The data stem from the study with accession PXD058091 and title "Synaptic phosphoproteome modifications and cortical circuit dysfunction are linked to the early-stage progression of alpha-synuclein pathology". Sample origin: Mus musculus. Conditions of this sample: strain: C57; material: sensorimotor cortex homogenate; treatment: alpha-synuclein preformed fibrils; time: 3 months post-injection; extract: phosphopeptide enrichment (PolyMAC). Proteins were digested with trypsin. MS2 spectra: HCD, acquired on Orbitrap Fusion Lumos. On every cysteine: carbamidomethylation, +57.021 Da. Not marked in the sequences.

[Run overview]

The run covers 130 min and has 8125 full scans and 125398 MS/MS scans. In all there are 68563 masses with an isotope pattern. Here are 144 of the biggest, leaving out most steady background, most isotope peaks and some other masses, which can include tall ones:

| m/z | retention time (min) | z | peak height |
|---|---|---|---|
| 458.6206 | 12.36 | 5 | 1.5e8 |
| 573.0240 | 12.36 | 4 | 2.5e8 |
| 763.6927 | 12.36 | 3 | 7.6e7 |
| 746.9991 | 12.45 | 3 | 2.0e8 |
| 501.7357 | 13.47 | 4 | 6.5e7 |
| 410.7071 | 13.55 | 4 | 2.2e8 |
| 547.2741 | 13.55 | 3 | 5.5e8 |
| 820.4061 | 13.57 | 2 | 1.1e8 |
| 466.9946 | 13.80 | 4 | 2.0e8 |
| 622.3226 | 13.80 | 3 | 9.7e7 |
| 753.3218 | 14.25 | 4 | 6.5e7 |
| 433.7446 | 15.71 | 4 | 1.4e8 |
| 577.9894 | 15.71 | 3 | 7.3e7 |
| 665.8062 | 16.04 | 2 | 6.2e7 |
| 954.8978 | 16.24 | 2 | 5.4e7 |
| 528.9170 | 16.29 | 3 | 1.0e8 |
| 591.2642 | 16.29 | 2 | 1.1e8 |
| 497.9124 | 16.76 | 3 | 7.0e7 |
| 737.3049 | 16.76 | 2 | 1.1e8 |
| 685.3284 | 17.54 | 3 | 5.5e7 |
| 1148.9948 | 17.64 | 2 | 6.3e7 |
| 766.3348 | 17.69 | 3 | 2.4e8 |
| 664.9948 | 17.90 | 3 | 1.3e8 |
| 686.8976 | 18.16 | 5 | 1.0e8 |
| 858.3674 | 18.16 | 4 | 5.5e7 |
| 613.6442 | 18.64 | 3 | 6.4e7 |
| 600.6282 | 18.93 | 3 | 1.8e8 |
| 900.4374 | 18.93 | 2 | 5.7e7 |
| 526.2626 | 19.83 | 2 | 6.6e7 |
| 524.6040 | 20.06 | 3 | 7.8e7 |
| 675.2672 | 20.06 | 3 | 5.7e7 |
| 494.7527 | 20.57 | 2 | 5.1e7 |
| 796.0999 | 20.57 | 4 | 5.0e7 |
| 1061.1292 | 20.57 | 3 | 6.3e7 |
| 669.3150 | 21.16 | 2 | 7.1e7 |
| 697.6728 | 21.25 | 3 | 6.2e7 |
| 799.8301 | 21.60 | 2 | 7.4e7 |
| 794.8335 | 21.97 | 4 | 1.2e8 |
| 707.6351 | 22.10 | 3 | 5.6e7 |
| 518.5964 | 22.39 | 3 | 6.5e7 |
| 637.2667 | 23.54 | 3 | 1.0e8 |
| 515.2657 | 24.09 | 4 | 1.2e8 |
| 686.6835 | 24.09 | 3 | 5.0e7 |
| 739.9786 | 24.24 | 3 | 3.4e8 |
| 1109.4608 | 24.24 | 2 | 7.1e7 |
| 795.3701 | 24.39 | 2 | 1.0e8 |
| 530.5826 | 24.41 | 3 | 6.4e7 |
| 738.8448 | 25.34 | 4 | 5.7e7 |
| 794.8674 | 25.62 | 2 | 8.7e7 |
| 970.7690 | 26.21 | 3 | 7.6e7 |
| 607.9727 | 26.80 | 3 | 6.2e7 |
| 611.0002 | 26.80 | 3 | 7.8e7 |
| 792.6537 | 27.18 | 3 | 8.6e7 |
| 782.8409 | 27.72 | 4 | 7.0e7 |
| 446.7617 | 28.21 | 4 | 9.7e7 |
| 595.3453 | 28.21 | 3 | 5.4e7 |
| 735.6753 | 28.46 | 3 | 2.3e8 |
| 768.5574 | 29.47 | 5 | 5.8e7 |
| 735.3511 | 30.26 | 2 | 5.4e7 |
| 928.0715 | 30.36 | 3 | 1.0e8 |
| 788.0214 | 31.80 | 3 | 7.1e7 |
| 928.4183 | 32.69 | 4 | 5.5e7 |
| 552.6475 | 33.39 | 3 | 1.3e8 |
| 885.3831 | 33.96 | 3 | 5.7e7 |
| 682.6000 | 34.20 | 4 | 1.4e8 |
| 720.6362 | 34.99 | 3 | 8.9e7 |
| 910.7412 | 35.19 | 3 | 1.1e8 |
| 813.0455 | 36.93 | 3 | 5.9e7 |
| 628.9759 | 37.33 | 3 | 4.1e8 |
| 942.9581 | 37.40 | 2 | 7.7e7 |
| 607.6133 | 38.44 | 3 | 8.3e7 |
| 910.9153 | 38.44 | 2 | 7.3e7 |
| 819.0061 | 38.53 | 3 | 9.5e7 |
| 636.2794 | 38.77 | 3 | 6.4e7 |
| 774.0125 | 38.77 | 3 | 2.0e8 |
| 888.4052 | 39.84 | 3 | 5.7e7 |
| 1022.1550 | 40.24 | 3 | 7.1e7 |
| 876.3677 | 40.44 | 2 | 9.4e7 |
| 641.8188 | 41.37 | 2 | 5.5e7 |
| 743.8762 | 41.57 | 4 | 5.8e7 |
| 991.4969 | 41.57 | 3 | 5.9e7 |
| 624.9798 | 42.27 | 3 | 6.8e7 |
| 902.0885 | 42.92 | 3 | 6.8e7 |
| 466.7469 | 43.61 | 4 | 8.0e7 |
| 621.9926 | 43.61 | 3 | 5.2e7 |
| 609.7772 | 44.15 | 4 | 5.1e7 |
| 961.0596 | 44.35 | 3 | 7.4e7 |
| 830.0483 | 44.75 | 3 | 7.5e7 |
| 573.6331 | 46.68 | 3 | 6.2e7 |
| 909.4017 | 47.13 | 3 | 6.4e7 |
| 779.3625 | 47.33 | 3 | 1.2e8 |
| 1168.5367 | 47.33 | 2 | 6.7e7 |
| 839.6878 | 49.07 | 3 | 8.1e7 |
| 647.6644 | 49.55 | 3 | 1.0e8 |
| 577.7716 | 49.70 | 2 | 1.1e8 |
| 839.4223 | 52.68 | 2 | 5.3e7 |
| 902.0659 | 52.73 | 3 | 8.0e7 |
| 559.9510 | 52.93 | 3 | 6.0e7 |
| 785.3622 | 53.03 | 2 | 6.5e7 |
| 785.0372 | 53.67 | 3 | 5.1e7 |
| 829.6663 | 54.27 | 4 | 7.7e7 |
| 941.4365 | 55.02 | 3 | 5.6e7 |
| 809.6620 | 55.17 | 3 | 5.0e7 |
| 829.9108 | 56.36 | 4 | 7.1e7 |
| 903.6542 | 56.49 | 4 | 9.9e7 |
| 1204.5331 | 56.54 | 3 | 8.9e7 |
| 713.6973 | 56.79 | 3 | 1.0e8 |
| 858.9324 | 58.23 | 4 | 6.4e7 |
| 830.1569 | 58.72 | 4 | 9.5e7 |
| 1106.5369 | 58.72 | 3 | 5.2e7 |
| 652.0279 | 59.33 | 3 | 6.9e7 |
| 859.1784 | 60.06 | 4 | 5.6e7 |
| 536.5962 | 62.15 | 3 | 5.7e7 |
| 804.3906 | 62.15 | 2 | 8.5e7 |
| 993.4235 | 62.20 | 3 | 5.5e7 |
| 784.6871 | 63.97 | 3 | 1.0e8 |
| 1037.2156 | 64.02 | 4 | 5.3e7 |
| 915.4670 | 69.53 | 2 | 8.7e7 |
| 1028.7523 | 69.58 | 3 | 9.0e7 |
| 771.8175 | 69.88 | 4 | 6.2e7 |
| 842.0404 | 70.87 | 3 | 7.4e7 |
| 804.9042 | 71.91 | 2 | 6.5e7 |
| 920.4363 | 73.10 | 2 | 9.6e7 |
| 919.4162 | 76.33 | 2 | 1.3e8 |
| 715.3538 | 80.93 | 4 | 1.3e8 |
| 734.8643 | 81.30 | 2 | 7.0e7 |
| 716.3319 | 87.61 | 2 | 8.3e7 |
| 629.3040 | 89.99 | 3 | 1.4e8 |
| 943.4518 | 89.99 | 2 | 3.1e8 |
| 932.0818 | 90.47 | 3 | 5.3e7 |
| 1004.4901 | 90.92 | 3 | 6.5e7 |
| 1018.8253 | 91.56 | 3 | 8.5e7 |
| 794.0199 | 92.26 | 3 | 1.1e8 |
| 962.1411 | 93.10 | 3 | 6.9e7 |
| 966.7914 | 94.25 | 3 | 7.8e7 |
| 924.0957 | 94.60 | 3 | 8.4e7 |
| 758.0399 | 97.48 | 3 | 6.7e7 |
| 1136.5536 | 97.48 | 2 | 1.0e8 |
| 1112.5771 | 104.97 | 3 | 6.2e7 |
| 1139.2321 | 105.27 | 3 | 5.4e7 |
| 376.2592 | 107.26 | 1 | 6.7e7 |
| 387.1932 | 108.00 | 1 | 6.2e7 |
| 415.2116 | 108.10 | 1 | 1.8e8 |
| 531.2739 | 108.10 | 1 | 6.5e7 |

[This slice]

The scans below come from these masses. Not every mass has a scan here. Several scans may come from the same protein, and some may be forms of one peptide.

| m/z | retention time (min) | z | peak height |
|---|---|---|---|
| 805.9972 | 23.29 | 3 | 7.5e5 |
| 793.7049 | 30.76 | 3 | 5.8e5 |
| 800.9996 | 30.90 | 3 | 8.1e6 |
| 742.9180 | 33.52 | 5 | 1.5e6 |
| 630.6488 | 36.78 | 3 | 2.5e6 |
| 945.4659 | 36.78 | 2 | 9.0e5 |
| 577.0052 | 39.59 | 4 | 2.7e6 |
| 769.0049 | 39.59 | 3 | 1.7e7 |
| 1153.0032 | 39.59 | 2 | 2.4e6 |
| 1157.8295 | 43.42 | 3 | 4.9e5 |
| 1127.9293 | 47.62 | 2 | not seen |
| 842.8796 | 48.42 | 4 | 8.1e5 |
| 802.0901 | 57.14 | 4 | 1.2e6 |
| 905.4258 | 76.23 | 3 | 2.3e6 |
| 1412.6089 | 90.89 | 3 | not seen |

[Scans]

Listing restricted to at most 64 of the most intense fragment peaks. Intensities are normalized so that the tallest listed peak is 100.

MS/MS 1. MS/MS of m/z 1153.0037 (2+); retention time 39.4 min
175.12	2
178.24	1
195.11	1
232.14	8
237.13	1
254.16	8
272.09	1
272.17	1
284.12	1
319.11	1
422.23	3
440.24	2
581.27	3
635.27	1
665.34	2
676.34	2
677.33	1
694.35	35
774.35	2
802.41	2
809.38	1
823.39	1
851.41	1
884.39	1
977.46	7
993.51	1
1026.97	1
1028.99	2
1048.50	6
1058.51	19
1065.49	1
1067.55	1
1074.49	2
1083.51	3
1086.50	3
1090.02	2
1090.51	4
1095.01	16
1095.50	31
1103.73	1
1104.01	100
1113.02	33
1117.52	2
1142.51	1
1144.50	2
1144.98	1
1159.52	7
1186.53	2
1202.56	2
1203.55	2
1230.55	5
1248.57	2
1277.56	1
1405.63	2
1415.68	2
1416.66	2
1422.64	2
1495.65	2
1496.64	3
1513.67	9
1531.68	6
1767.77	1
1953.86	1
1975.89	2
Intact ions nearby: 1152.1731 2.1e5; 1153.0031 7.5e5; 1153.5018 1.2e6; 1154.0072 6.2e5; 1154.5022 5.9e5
Sequence: RPWPQHQCS(+79.97)APADLGYEGR
Confidence: confident
From: Protein phosphatase 1E (Ppm1e, Q80TL0)
Explained peaks:
ion	m/z
y1	175.12
y2	232.14
y5	581.27
y6	694.35
y7	809.38
y9	977.46
y10	1048.50
b2	254.16
b3	440.24
b5	665.34
b6	802.41
b8	1090.51
b12	1496.64
y6-H2O	676.34
y6-NH3	677.33
y11-H3PO4	1117.52
y12-H3PO4	1277.56
y13-H3PO4	1405.63
y16-H3PO4	1767.77
y16-H3PO4^2	884.39
y17-H3PO4	1953.86
b2-NH3	237.13
b3-H2O	422.23
b9-H3PO4	1159.52
b10-H3PO4	1230.55
b13-H3PO4	1513.67
b17-H3PO4	1975.89
p-H3PO4^2	1104.01
p-NH3^2	1144.50
PAD internal	284.12

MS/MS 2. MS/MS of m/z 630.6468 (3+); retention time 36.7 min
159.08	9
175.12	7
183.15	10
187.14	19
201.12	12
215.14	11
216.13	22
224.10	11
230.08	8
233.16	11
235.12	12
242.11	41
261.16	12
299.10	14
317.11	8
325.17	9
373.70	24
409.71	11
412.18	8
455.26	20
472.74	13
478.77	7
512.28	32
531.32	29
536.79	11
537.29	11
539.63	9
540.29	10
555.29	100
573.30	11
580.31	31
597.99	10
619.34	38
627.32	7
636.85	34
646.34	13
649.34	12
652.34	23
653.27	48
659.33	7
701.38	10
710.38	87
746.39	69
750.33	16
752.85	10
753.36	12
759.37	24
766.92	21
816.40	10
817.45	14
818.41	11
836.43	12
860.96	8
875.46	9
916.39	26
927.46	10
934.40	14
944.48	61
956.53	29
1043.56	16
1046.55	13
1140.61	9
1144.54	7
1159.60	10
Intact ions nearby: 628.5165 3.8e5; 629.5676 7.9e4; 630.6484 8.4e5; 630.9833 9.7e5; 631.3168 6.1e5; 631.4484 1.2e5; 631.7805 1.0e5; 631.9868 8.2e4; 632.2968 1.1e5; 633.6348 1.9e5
Sequence: RTLS(+79.97)DPPSPLPHGPPNK
Confidence: possible
Also possible: RT(+79.97)LSDPPSPLPHGPPNK (possible)
These differ only in where the modification sits.
From: Arf-GAP with SH3 domain, ANK repeat and PH domain-containing protein 1 (Asap1, Q9QWY8)
Explained peaks for the leading candidate:
ion	m/z
y2	261.16
y4	455.26
y5	512.28
y6	649.34
y6^2	325.17
y7	746.39
y7^2	373.70
y9	956.53
y9^2	478.77
y10	1043.56
y11	1140.61
y12^2	619.34
b5	653.27
b8	934.40
b10	1144.54
b5-H3PO4	555.29
b6-H3PO4	652.34
b8-H3PO4	836.43
b8-H2O	916.39
b10-H3PO4	1046.55
p-H3PO4^3	597.99
TL-CO internal	187.14
TL internal	215.14
PH internal	235.12

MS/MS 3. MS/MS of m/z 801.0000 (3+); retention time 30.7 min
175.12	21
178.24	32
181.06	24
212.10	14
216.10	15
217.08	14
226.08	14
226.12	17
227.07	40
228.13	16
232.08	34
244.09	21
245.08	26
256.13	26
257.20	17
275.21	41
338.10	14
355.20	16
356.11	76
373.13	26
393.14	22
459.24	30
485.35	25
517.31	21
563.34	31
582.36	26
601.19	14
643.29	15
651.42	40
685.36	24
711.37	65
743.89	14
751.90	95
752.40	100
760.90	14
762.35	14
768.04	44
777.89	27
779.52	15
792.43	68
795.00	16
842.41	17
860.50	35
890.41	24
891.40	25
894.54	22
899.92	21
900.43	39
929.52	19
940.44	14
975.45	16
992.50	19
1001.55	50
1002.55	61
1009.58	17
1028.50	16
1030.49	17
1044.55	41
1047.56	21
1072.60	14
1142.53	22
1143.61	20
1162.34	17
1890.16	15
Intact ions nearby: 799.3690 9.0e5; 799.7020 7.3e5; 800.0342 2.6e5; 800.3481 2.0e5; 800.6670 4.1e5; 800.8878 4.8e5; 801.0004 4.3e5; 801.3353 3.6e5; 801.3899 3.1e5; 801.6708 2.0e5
Sequence: QDEMDESDDDLDDKPS(+79.97)PIKK with an M+1 precursor
Confidence: confident
From: Arf-GAP with SH3 domain, ANK repeat and PH domain-containing protein 1 (Asap1, Q9QWY8)
Explained peaks:
ion	m/z
y2	275.21
y4	485.35
y8	992.50
y15^2	891.40
b2	244.09
b3	373.13
y2-H2O	257.20
y6-H3PO4	651.42
y7-H3PO4	779.52
y8-H3PO4	894.54
y9-H3PO4	1009.58
y14-H3PO4^2	777.89
y15-H3PO4^2	842.41
y16-H3PO4^2	899.92
b2-H2O	226.08
b2-NH3	227.07
b3-NH3	356.11
b5-H2O	601.19
b10-H2O	1162.34
a2	216.10
y16-H3PO4^2 13C	900.43

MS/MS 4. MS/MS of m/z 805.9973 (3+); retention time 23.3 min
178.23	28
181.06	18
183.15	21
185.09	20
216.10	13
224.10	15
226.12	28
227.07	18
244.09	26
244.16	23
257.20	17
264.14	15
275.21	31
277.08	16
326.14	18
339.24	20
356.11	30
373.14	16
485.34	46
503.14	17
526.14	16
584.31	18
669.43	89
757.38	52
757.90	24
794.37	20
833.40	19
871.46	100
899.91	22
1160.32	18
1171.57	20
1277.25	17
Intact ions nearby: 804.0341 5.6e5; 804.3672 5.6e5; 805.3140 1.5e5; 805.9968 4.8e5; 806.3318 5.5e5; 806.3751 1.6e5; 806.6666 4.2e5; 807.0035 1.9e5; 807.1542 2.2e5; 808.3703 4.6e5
Sequence: QDEM(+15.99)DES(+79.97)DDDLDDKPSPIKK
Confidence: probable
From: Arf-GAP with SH3 domain, ANK repeat and PH domain-containing protein 1 (Asap1, Q9QWY8)
Explained peaks:
ion	m/z
y2	275.21
y4	485.34
y6	669.43
b2	244.09
b3	373.14
y2-H2O	257.20
b2-NH3	227.07
b3-NH3	356.11
b4-NH3	503.14
a2	216.10
PIK internal	339.24

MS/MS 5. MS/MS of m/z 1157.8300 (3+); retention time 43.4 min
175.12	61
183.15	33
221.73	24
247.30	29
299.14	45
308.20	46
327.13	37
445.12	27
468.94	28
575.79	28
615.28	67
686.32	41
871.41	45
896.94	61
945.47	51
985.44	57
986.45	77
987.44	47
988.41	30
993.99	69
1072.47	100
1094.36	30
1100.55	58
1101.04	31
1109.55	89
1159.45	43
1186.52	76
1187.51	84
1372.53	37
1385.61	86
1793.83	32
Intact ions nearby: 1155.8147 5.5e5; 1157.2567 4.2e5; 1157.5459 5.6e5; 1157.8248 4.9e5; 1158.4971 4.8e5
Sequence: YYSEGESAGGGSSSS(+79.97)PPPPLVAQNSGGGGAAGGGPGDR
Confidence: unlikely
Also possible: YY(+79.97)SEGESAGGGSSSSPPPPLVAQNSGGGGAAGGGPGDR (unlikely); YYSEGES(+79.97)AGGGSSSSPPPPLVAQNSGGGGAAGGGPGDR (unlikely); YYSEGESAGGGSSS(+79.97)SPPPPLVAQNSGGGGAAGGGPGDR (unlikely)
These differ only in where the modification sits.
From: DDHD domain containing 1 (Ddhd1, F8WIJ5), if the peptide is right
Explained peaks for the leading candidate:
ion	m/z
y1	175.12
y7	615.28
y8	686.32
y13	985.44
y14	1072.47
y15	1186.52
y17	1385.61
b2	327.13
a2	299.14
PPL internal	308.20
y15 13C	1187.51

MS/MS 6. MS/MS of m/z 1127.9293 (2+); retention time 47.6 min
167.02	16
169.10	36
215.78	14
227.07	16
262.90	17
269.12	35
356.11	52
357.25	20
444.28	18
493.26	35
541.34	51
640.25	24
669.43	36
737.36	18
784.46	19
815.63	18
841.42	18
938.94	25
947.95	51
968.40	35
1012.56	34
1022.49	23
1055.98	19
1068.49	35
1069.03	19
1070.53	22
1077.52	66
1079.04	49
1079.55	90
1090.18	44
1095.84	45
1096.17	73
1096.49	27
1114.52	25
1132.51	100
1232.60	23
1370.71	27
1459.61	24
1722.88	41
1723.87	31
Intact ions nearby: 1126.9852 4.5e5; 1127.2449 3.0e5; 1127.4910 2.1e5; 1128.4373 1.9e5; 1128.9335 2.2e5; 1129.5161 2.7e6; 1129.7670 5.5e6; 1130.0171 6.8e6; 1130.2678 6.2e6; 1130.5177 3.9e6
Sequence: (-17.03)-QDEMDES(+79.97)DDDLDDKPSPIK
Confidence: probable
From: Arf-GAP with SH3 domain, ANK repeat and PH domain-containing protein 1 (Asap1, Q9QWY8)
Explained peaks:
ion	m/z
y3	357.25
y4	444.28
y5	541.34
y6	669.43
y7	784.46
y9	1012.56
b2	227.07
b3	356.11

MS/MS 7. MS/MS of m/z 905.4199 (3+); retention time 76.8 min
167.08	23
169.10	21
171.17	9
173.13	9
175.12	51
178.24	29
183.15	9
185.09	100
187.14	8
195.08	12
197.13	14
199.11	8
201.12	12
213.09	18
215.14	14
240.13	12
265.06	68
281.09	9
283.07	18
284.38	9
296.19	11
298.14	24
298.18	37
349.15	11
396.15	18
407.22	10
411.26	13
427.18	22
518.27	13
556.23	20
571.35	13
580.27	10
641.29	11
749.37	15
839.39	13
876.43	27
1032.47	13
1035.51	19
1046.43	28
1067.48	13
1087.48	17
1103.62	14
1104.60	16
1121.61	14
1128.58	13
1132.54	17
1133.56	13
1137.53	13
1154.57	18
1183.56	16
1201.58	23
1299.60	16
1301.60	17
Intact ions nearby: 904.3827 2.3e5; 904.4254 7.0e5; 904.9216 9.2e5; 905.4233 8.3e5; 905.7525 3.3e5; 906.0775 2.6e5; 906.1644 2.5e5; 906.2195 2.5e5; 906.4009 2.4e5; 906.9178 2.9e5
Sequence: EPTSVSDSENIAAIPS(+79.97)PVTS(+79.97)PVLSR with an M+1 precursor
Confidence: unlikely
Also possible: EPTSVSDSENIAAIPS(+79.97)PVT(+79.97)SPVLSR with an M+1 precursor (unlikely)
These differ only in where the modification sits.
From: DDHD domain containing 1 (Ddhd1, F8WIJ5), if the peptide is right
Explained peaks for the leading candidate:
ion	m/z
y1	175.12
y5	571.35
y7	839.39
y9	1035.51
y9^2	518.27
y11	1299.60
b10	1046.43
b13	1301.60
y11-H3PO4	1201.58
y11-H2O^2	641.29
a2	199.11
PVT internal	298.18

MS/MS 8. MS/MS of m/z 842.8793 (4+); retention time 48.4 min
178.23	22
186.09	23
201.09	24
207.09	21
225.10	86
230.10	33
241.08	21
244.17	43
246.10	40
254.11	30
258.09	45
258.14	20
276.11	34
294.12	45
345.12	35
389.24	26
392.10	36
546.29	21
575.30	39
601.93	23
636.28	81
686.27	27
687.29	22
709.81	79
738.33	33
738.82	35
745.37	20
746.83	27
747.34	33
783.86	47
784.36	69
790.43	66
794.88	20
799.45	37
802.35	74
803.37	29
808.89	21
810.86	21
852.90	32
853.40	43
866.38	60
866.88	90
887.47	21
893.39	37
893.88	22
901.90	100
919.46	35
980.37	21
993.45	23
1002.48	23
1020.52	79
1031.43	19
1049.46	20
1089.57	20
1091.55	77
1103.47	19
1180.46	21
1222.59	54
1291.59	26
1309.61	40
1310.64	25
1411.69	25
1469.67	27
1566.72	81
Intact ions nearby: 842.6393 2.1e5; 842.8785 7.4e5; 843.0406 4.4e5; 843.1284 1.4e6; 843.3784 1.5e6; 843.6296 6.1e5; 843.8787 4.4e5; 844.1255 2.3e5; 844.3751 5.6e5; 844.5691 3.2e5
Sequence: HSS(+79.97)PITDREPAFGQQAPCSMATESKGELEK
Confidence: probable
From: Dystrophin related protein 2 (Drp2, B1AV35)
Explained peaks:
ion	m/z
y3	389.24
y5	575.30
y7	790.43
y8	919.46
y9	1020.52
y10	1091.55
y10^2	546.29
y11	1222.59
y12	1309.61
y13	1469.67
y14	1566.72
y14^2	783.86
y19^2	1049.46
b2	225.10
b3	392.10
b9	1103.47
b11^2	636.28
b12^2	709.81
b13^2	738.33
b14^2	802.35
b15^2	866.38
b16^2	901.90
b18^3	687.29
y2-H2O	258.14
y15-NH3^2	810.86
b2-H2O	207.09
b3-H3PO4	294.12
b16-H3PO4^2	852.90
b16-NH3^2	893.39
GQ internal	186.09
PC-CO internal	230.10
PC internal	258.09
PCS internal	345.12
b13^2 13C	738.82
y14^2 13C	784.36
b16-H3PO4^2 13C	853.40
b15^2 13C	866.88

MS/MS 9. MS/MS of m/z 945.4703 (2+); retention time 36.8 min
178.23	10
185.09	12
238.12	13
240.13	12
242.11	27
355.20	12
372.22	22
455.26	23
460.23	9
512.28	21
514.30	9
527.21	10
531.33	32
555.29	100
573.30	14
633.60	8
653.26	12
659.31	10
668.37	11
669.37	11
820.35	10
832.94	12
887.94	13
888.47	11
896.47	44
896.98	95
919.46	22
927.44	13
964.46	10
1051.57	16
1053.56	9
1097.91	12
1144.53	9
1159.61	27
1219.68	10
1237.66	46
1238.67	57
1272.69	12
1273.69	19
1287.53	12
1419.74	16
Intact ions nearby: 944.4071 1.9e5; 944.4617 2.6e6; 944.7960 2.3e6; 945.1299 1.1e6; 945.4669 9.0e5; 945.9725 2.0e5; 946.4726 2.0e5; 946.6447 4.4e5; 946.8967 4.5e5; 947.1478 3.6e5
Sequence: RTLS(+79.97)DPPSPLPHGPPNK
Confidence: possible
Also possible: RT(+79.97)LSDPPSPLPHGPPNK (unlikely)
These differ only in where the modification sits.
From: Arf-GAP with SH3 domain, ANK repeat and PH domain-containing protein 1 (Asap1, Q9QWY8)
Explained peaks for the leading candidate:
ion	m/z
y4	455.26
y5	512.28
y12	1237.66
b5	653.26
b10	1144.53
b5-H3PO4	555.29
p-H3PO4^2	896.47
p-H3PO4^2 13C	896.98
y12 13C	1238.67

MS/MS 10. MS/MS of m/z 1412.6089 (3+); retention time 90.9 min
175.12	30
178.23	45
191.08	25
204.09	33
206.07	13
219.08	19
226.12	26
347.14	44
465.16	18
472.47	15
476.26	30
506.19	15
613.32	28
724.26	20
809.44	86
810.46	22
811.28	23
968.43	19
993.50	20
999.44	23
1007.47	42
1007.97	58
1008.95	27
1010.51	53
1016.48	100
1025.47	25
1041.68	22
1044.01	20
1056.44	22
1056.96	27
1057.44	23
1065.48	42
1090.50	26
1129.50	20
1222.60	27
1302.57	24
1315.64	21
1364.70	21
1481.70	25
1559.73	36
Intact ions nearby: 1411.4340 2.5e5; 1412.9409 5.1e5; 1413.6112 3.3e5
Sequence: SMQFDDS(+79.97)IGVLQANSQGFTPPGMDRSS(+79.97)PDNSPVHGMLR
Confidence: unlikely
Also possible: SMQFDDSIGVLQANSQGFT(+79.97)PPGMDRSS(+79.97)PDNSPVHGMLR (unlikely); SMQFDDSIGVLQANS(+79.97)QGFTPPGMDRSS(+79.97)PDNSPVHGMLR (unlikely); SMQFDDS(+79.97)IGVLQANSQGFTPPGMDRS(+79.97)SPDNSPVHGMLR (unlikely)
These differ only in where the modification sits.
From: Calcium-activated potassium channel subunit alpha-1 (Kcnma1, Q08460), if the peptide is right
Explained peaks for the leading candidate:
ion	m/z
y1	175.12
y4	476.26
y5	613.32
y7	809.44
y9	1010.51
y11	1222.60
y19^2	1065.48
b2	219.08
b3	347.14
b6	724.26
y9-NH3	993.50
y19-H3PO4^2	1016.48
y19-H2O^2	1056.44
y19-NH3^2	1056.96
a2	191.08
QFDD internal	506.19

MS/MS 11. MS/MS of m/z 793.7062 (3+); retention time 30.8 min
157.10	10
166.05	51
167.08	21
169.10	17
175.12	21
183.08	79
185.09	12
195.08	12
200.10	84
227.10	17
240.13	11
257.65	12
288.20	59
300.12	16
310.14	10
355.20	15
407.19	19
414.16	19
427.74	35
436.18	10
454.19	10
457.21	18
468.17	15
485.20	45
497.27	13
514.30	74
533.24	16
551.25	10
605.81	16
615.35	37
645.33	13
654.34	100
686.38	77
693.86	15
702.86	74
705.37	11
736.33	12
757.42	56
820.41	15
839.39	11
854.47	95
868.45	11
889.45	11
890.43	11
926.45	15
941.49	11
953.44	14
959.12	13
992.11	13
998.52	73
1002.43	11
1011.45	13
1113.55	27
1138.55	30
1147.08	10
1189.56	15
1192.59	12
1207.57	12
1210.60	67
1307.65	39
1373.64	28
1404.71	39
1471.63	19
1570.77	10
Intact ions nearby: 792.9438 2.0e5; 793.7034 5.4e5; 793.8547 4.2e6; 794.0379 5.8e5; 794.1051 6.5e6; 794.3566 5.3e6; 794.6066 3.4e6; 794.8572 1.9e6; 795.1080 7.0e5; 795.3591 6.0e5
Sequence: SGMLLTGFITAAAS(+79.97)ET(+79.97)PVPSLR
Confidence: unlikely
Also possible: SGMLLTGFITAAAS(+79.97)ETPVPS(+79.97)LR (unlikely); SGMLLTGFITAAASET(+79.97)PVPS(+79.97)LR (unlikely)
These differ only in where the modification sits.
From: Dystrophin related protein 2 (Drp2, B1AV35), if the peptide is right
Explained peaks for the leading candidate:
ion	m/z
y1	175.12
y2	288.20
y11-H3PO4	1189.56
y17-H3PO4^2	890.43

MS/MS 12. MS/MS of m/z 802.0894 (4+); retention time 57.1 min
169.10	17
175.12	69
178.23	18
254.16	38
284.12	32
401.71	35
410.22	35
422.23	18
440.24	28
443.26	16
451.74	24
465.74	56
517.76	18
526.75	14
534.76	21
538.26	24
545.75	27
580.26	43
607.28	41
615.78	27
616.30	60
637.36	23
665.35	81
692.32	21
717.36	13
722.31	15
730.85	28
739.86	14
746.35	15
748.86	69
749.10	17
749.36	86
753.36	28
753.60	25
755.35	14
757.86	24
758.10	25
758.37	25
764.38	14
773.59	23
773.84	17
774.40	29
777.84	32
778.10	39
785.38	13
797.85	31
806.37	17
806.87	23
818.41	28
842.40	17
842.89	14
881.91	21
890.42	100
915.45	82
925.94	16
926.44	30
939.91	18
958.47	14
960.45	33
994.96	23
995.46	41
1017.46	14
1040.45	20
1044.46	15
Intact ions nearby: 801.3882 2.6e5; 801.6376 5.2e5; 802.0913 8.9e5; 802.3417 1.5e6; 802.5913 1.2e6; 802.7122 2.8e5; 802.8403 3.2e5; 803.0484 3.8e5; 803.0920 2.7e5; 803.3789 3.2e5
Against scan 1, this peptide measures about 900.34 Da heavier. Recurring here: that scan's b2, b3, b5 and y1.
Sequence: RPWPQHQCS(+79.97)APADLGYEGRVDS(+79.97)FTDR
Confidence: confident
From: Protein phosphatase 1E (Ppm1e, Q80TL0)
Explained peaks:
ion	m/z
y1	175.12
y4	538.26
y13^2	797.85
b2	254.16
b3	440.24
b5	665.35
b6^2	401.71
b7^2	465.74
b8^2	545.75
y5-H3PO4	607.28
y6-H3PO4	722.31
y9-H3PO4^2	517.76
y12-H3PO4^2	692.32
y13-H3PO4^2	748.86
y14-H3PO4^2	806.37
y16-H3PO4^2	890.42
y17-H3PO4^2	925.94
b3-H2O	422.23
b6-NH3	785.38
b9-H3PO4^2	580.26
b10-H3PO4^2	615.78
b15-H3PO4^2	842.40
a5	637.36
AP internal	169.10
PAD internal	284.12
y13-H3PO4^2 13C	749.36
y14-H3PO4^2 13C	806.87
y17-H3PO4^2 13C	926.44

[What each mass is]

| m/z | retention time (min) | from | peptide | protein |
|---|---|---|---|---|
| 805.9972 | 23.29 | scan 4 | QDEM(+15.99)DES(+79.97)DDDLDDKPSPIKK | Asap1 |
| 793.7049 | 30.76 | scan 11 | SGMLLTGFITAAAS(+79.97)ET(+79.97)PVPSLR (only a guess) | Drp2, if the peptide is right |
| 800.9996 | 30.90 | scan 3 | QDEMDESDDDLDDKPS(+79.97)PIKK with an M+1 precursor | Asap1 |
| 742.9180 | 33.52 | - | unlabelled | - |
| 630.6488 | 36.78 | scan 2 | RTLS(+79.97)DPPSPLPHGPPNK (site uncertain) | Asap1 |
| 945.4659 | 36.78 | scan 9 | RTLS(+79.97)DPPSPLPHGPPNK (site uncertain) | Asap1 |
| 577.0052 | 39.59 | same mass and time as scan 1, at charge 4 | RPWPQHQCS(+79.97)APADLGYEGR | Ppm1e |
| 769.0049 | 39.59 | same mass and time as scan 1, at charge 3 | RPWPQHQCS(+79.97)APADLGYEGR | Ppm1e |
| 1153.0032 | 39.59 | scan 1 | RPWPQHQCS(+79.97)APADLGYEGR | Ppm1e |
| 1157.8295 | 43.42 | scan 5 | YYSEGESAGGGSSSS(+79.97)PPPPLVAQNSGGGGAAGGGPGDR (only a guess) | Ddhd1, if the peptide is right |
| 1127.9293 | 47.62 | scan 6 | (-17.03)-QDEMDES(+79.97)DDDLDDKPSPIK | Asap1 |
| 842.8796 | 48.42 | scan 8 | HSS(+79.97)PITDREPAFGQQAPCSMATESKGELEK | Drp2 |
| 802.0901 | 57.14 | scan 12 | RPWPQHQCS(+79.97)APADLGYEGRVDS(+79.97)FTDR | Ppm1e |
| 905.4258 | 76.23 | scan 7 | EPTSVSDSENIAAIPS(+79.97)PVTS(+79.97)PVLSR with an M+1 precursor (only a guess) | Ddhd1, if the peptide is right |
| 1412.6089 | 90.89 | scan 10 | SMQFDDS(+79.97)IGVLQANSQGFTPPGMDRSS(+79.97)PDNSPVHGMLR (only a guess) | Kcnma1, if the peptide is right |

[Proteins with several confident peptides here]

- Scans 1 and 12: 2 peptides of Protein phosphatase 1E (Ppm1e, Q80TL0). These scans cover residues 524-549 of its 749 residues.
- Scans 2, 3, 4, 6 and 9: 3 peptides of Arf-GAP with SH3 domain, ANK repeat and PH domain-containing protein 1 (Asap1, Q9QWY8). These scans cover residues 726-745 and 851-867 of its 1147 residues.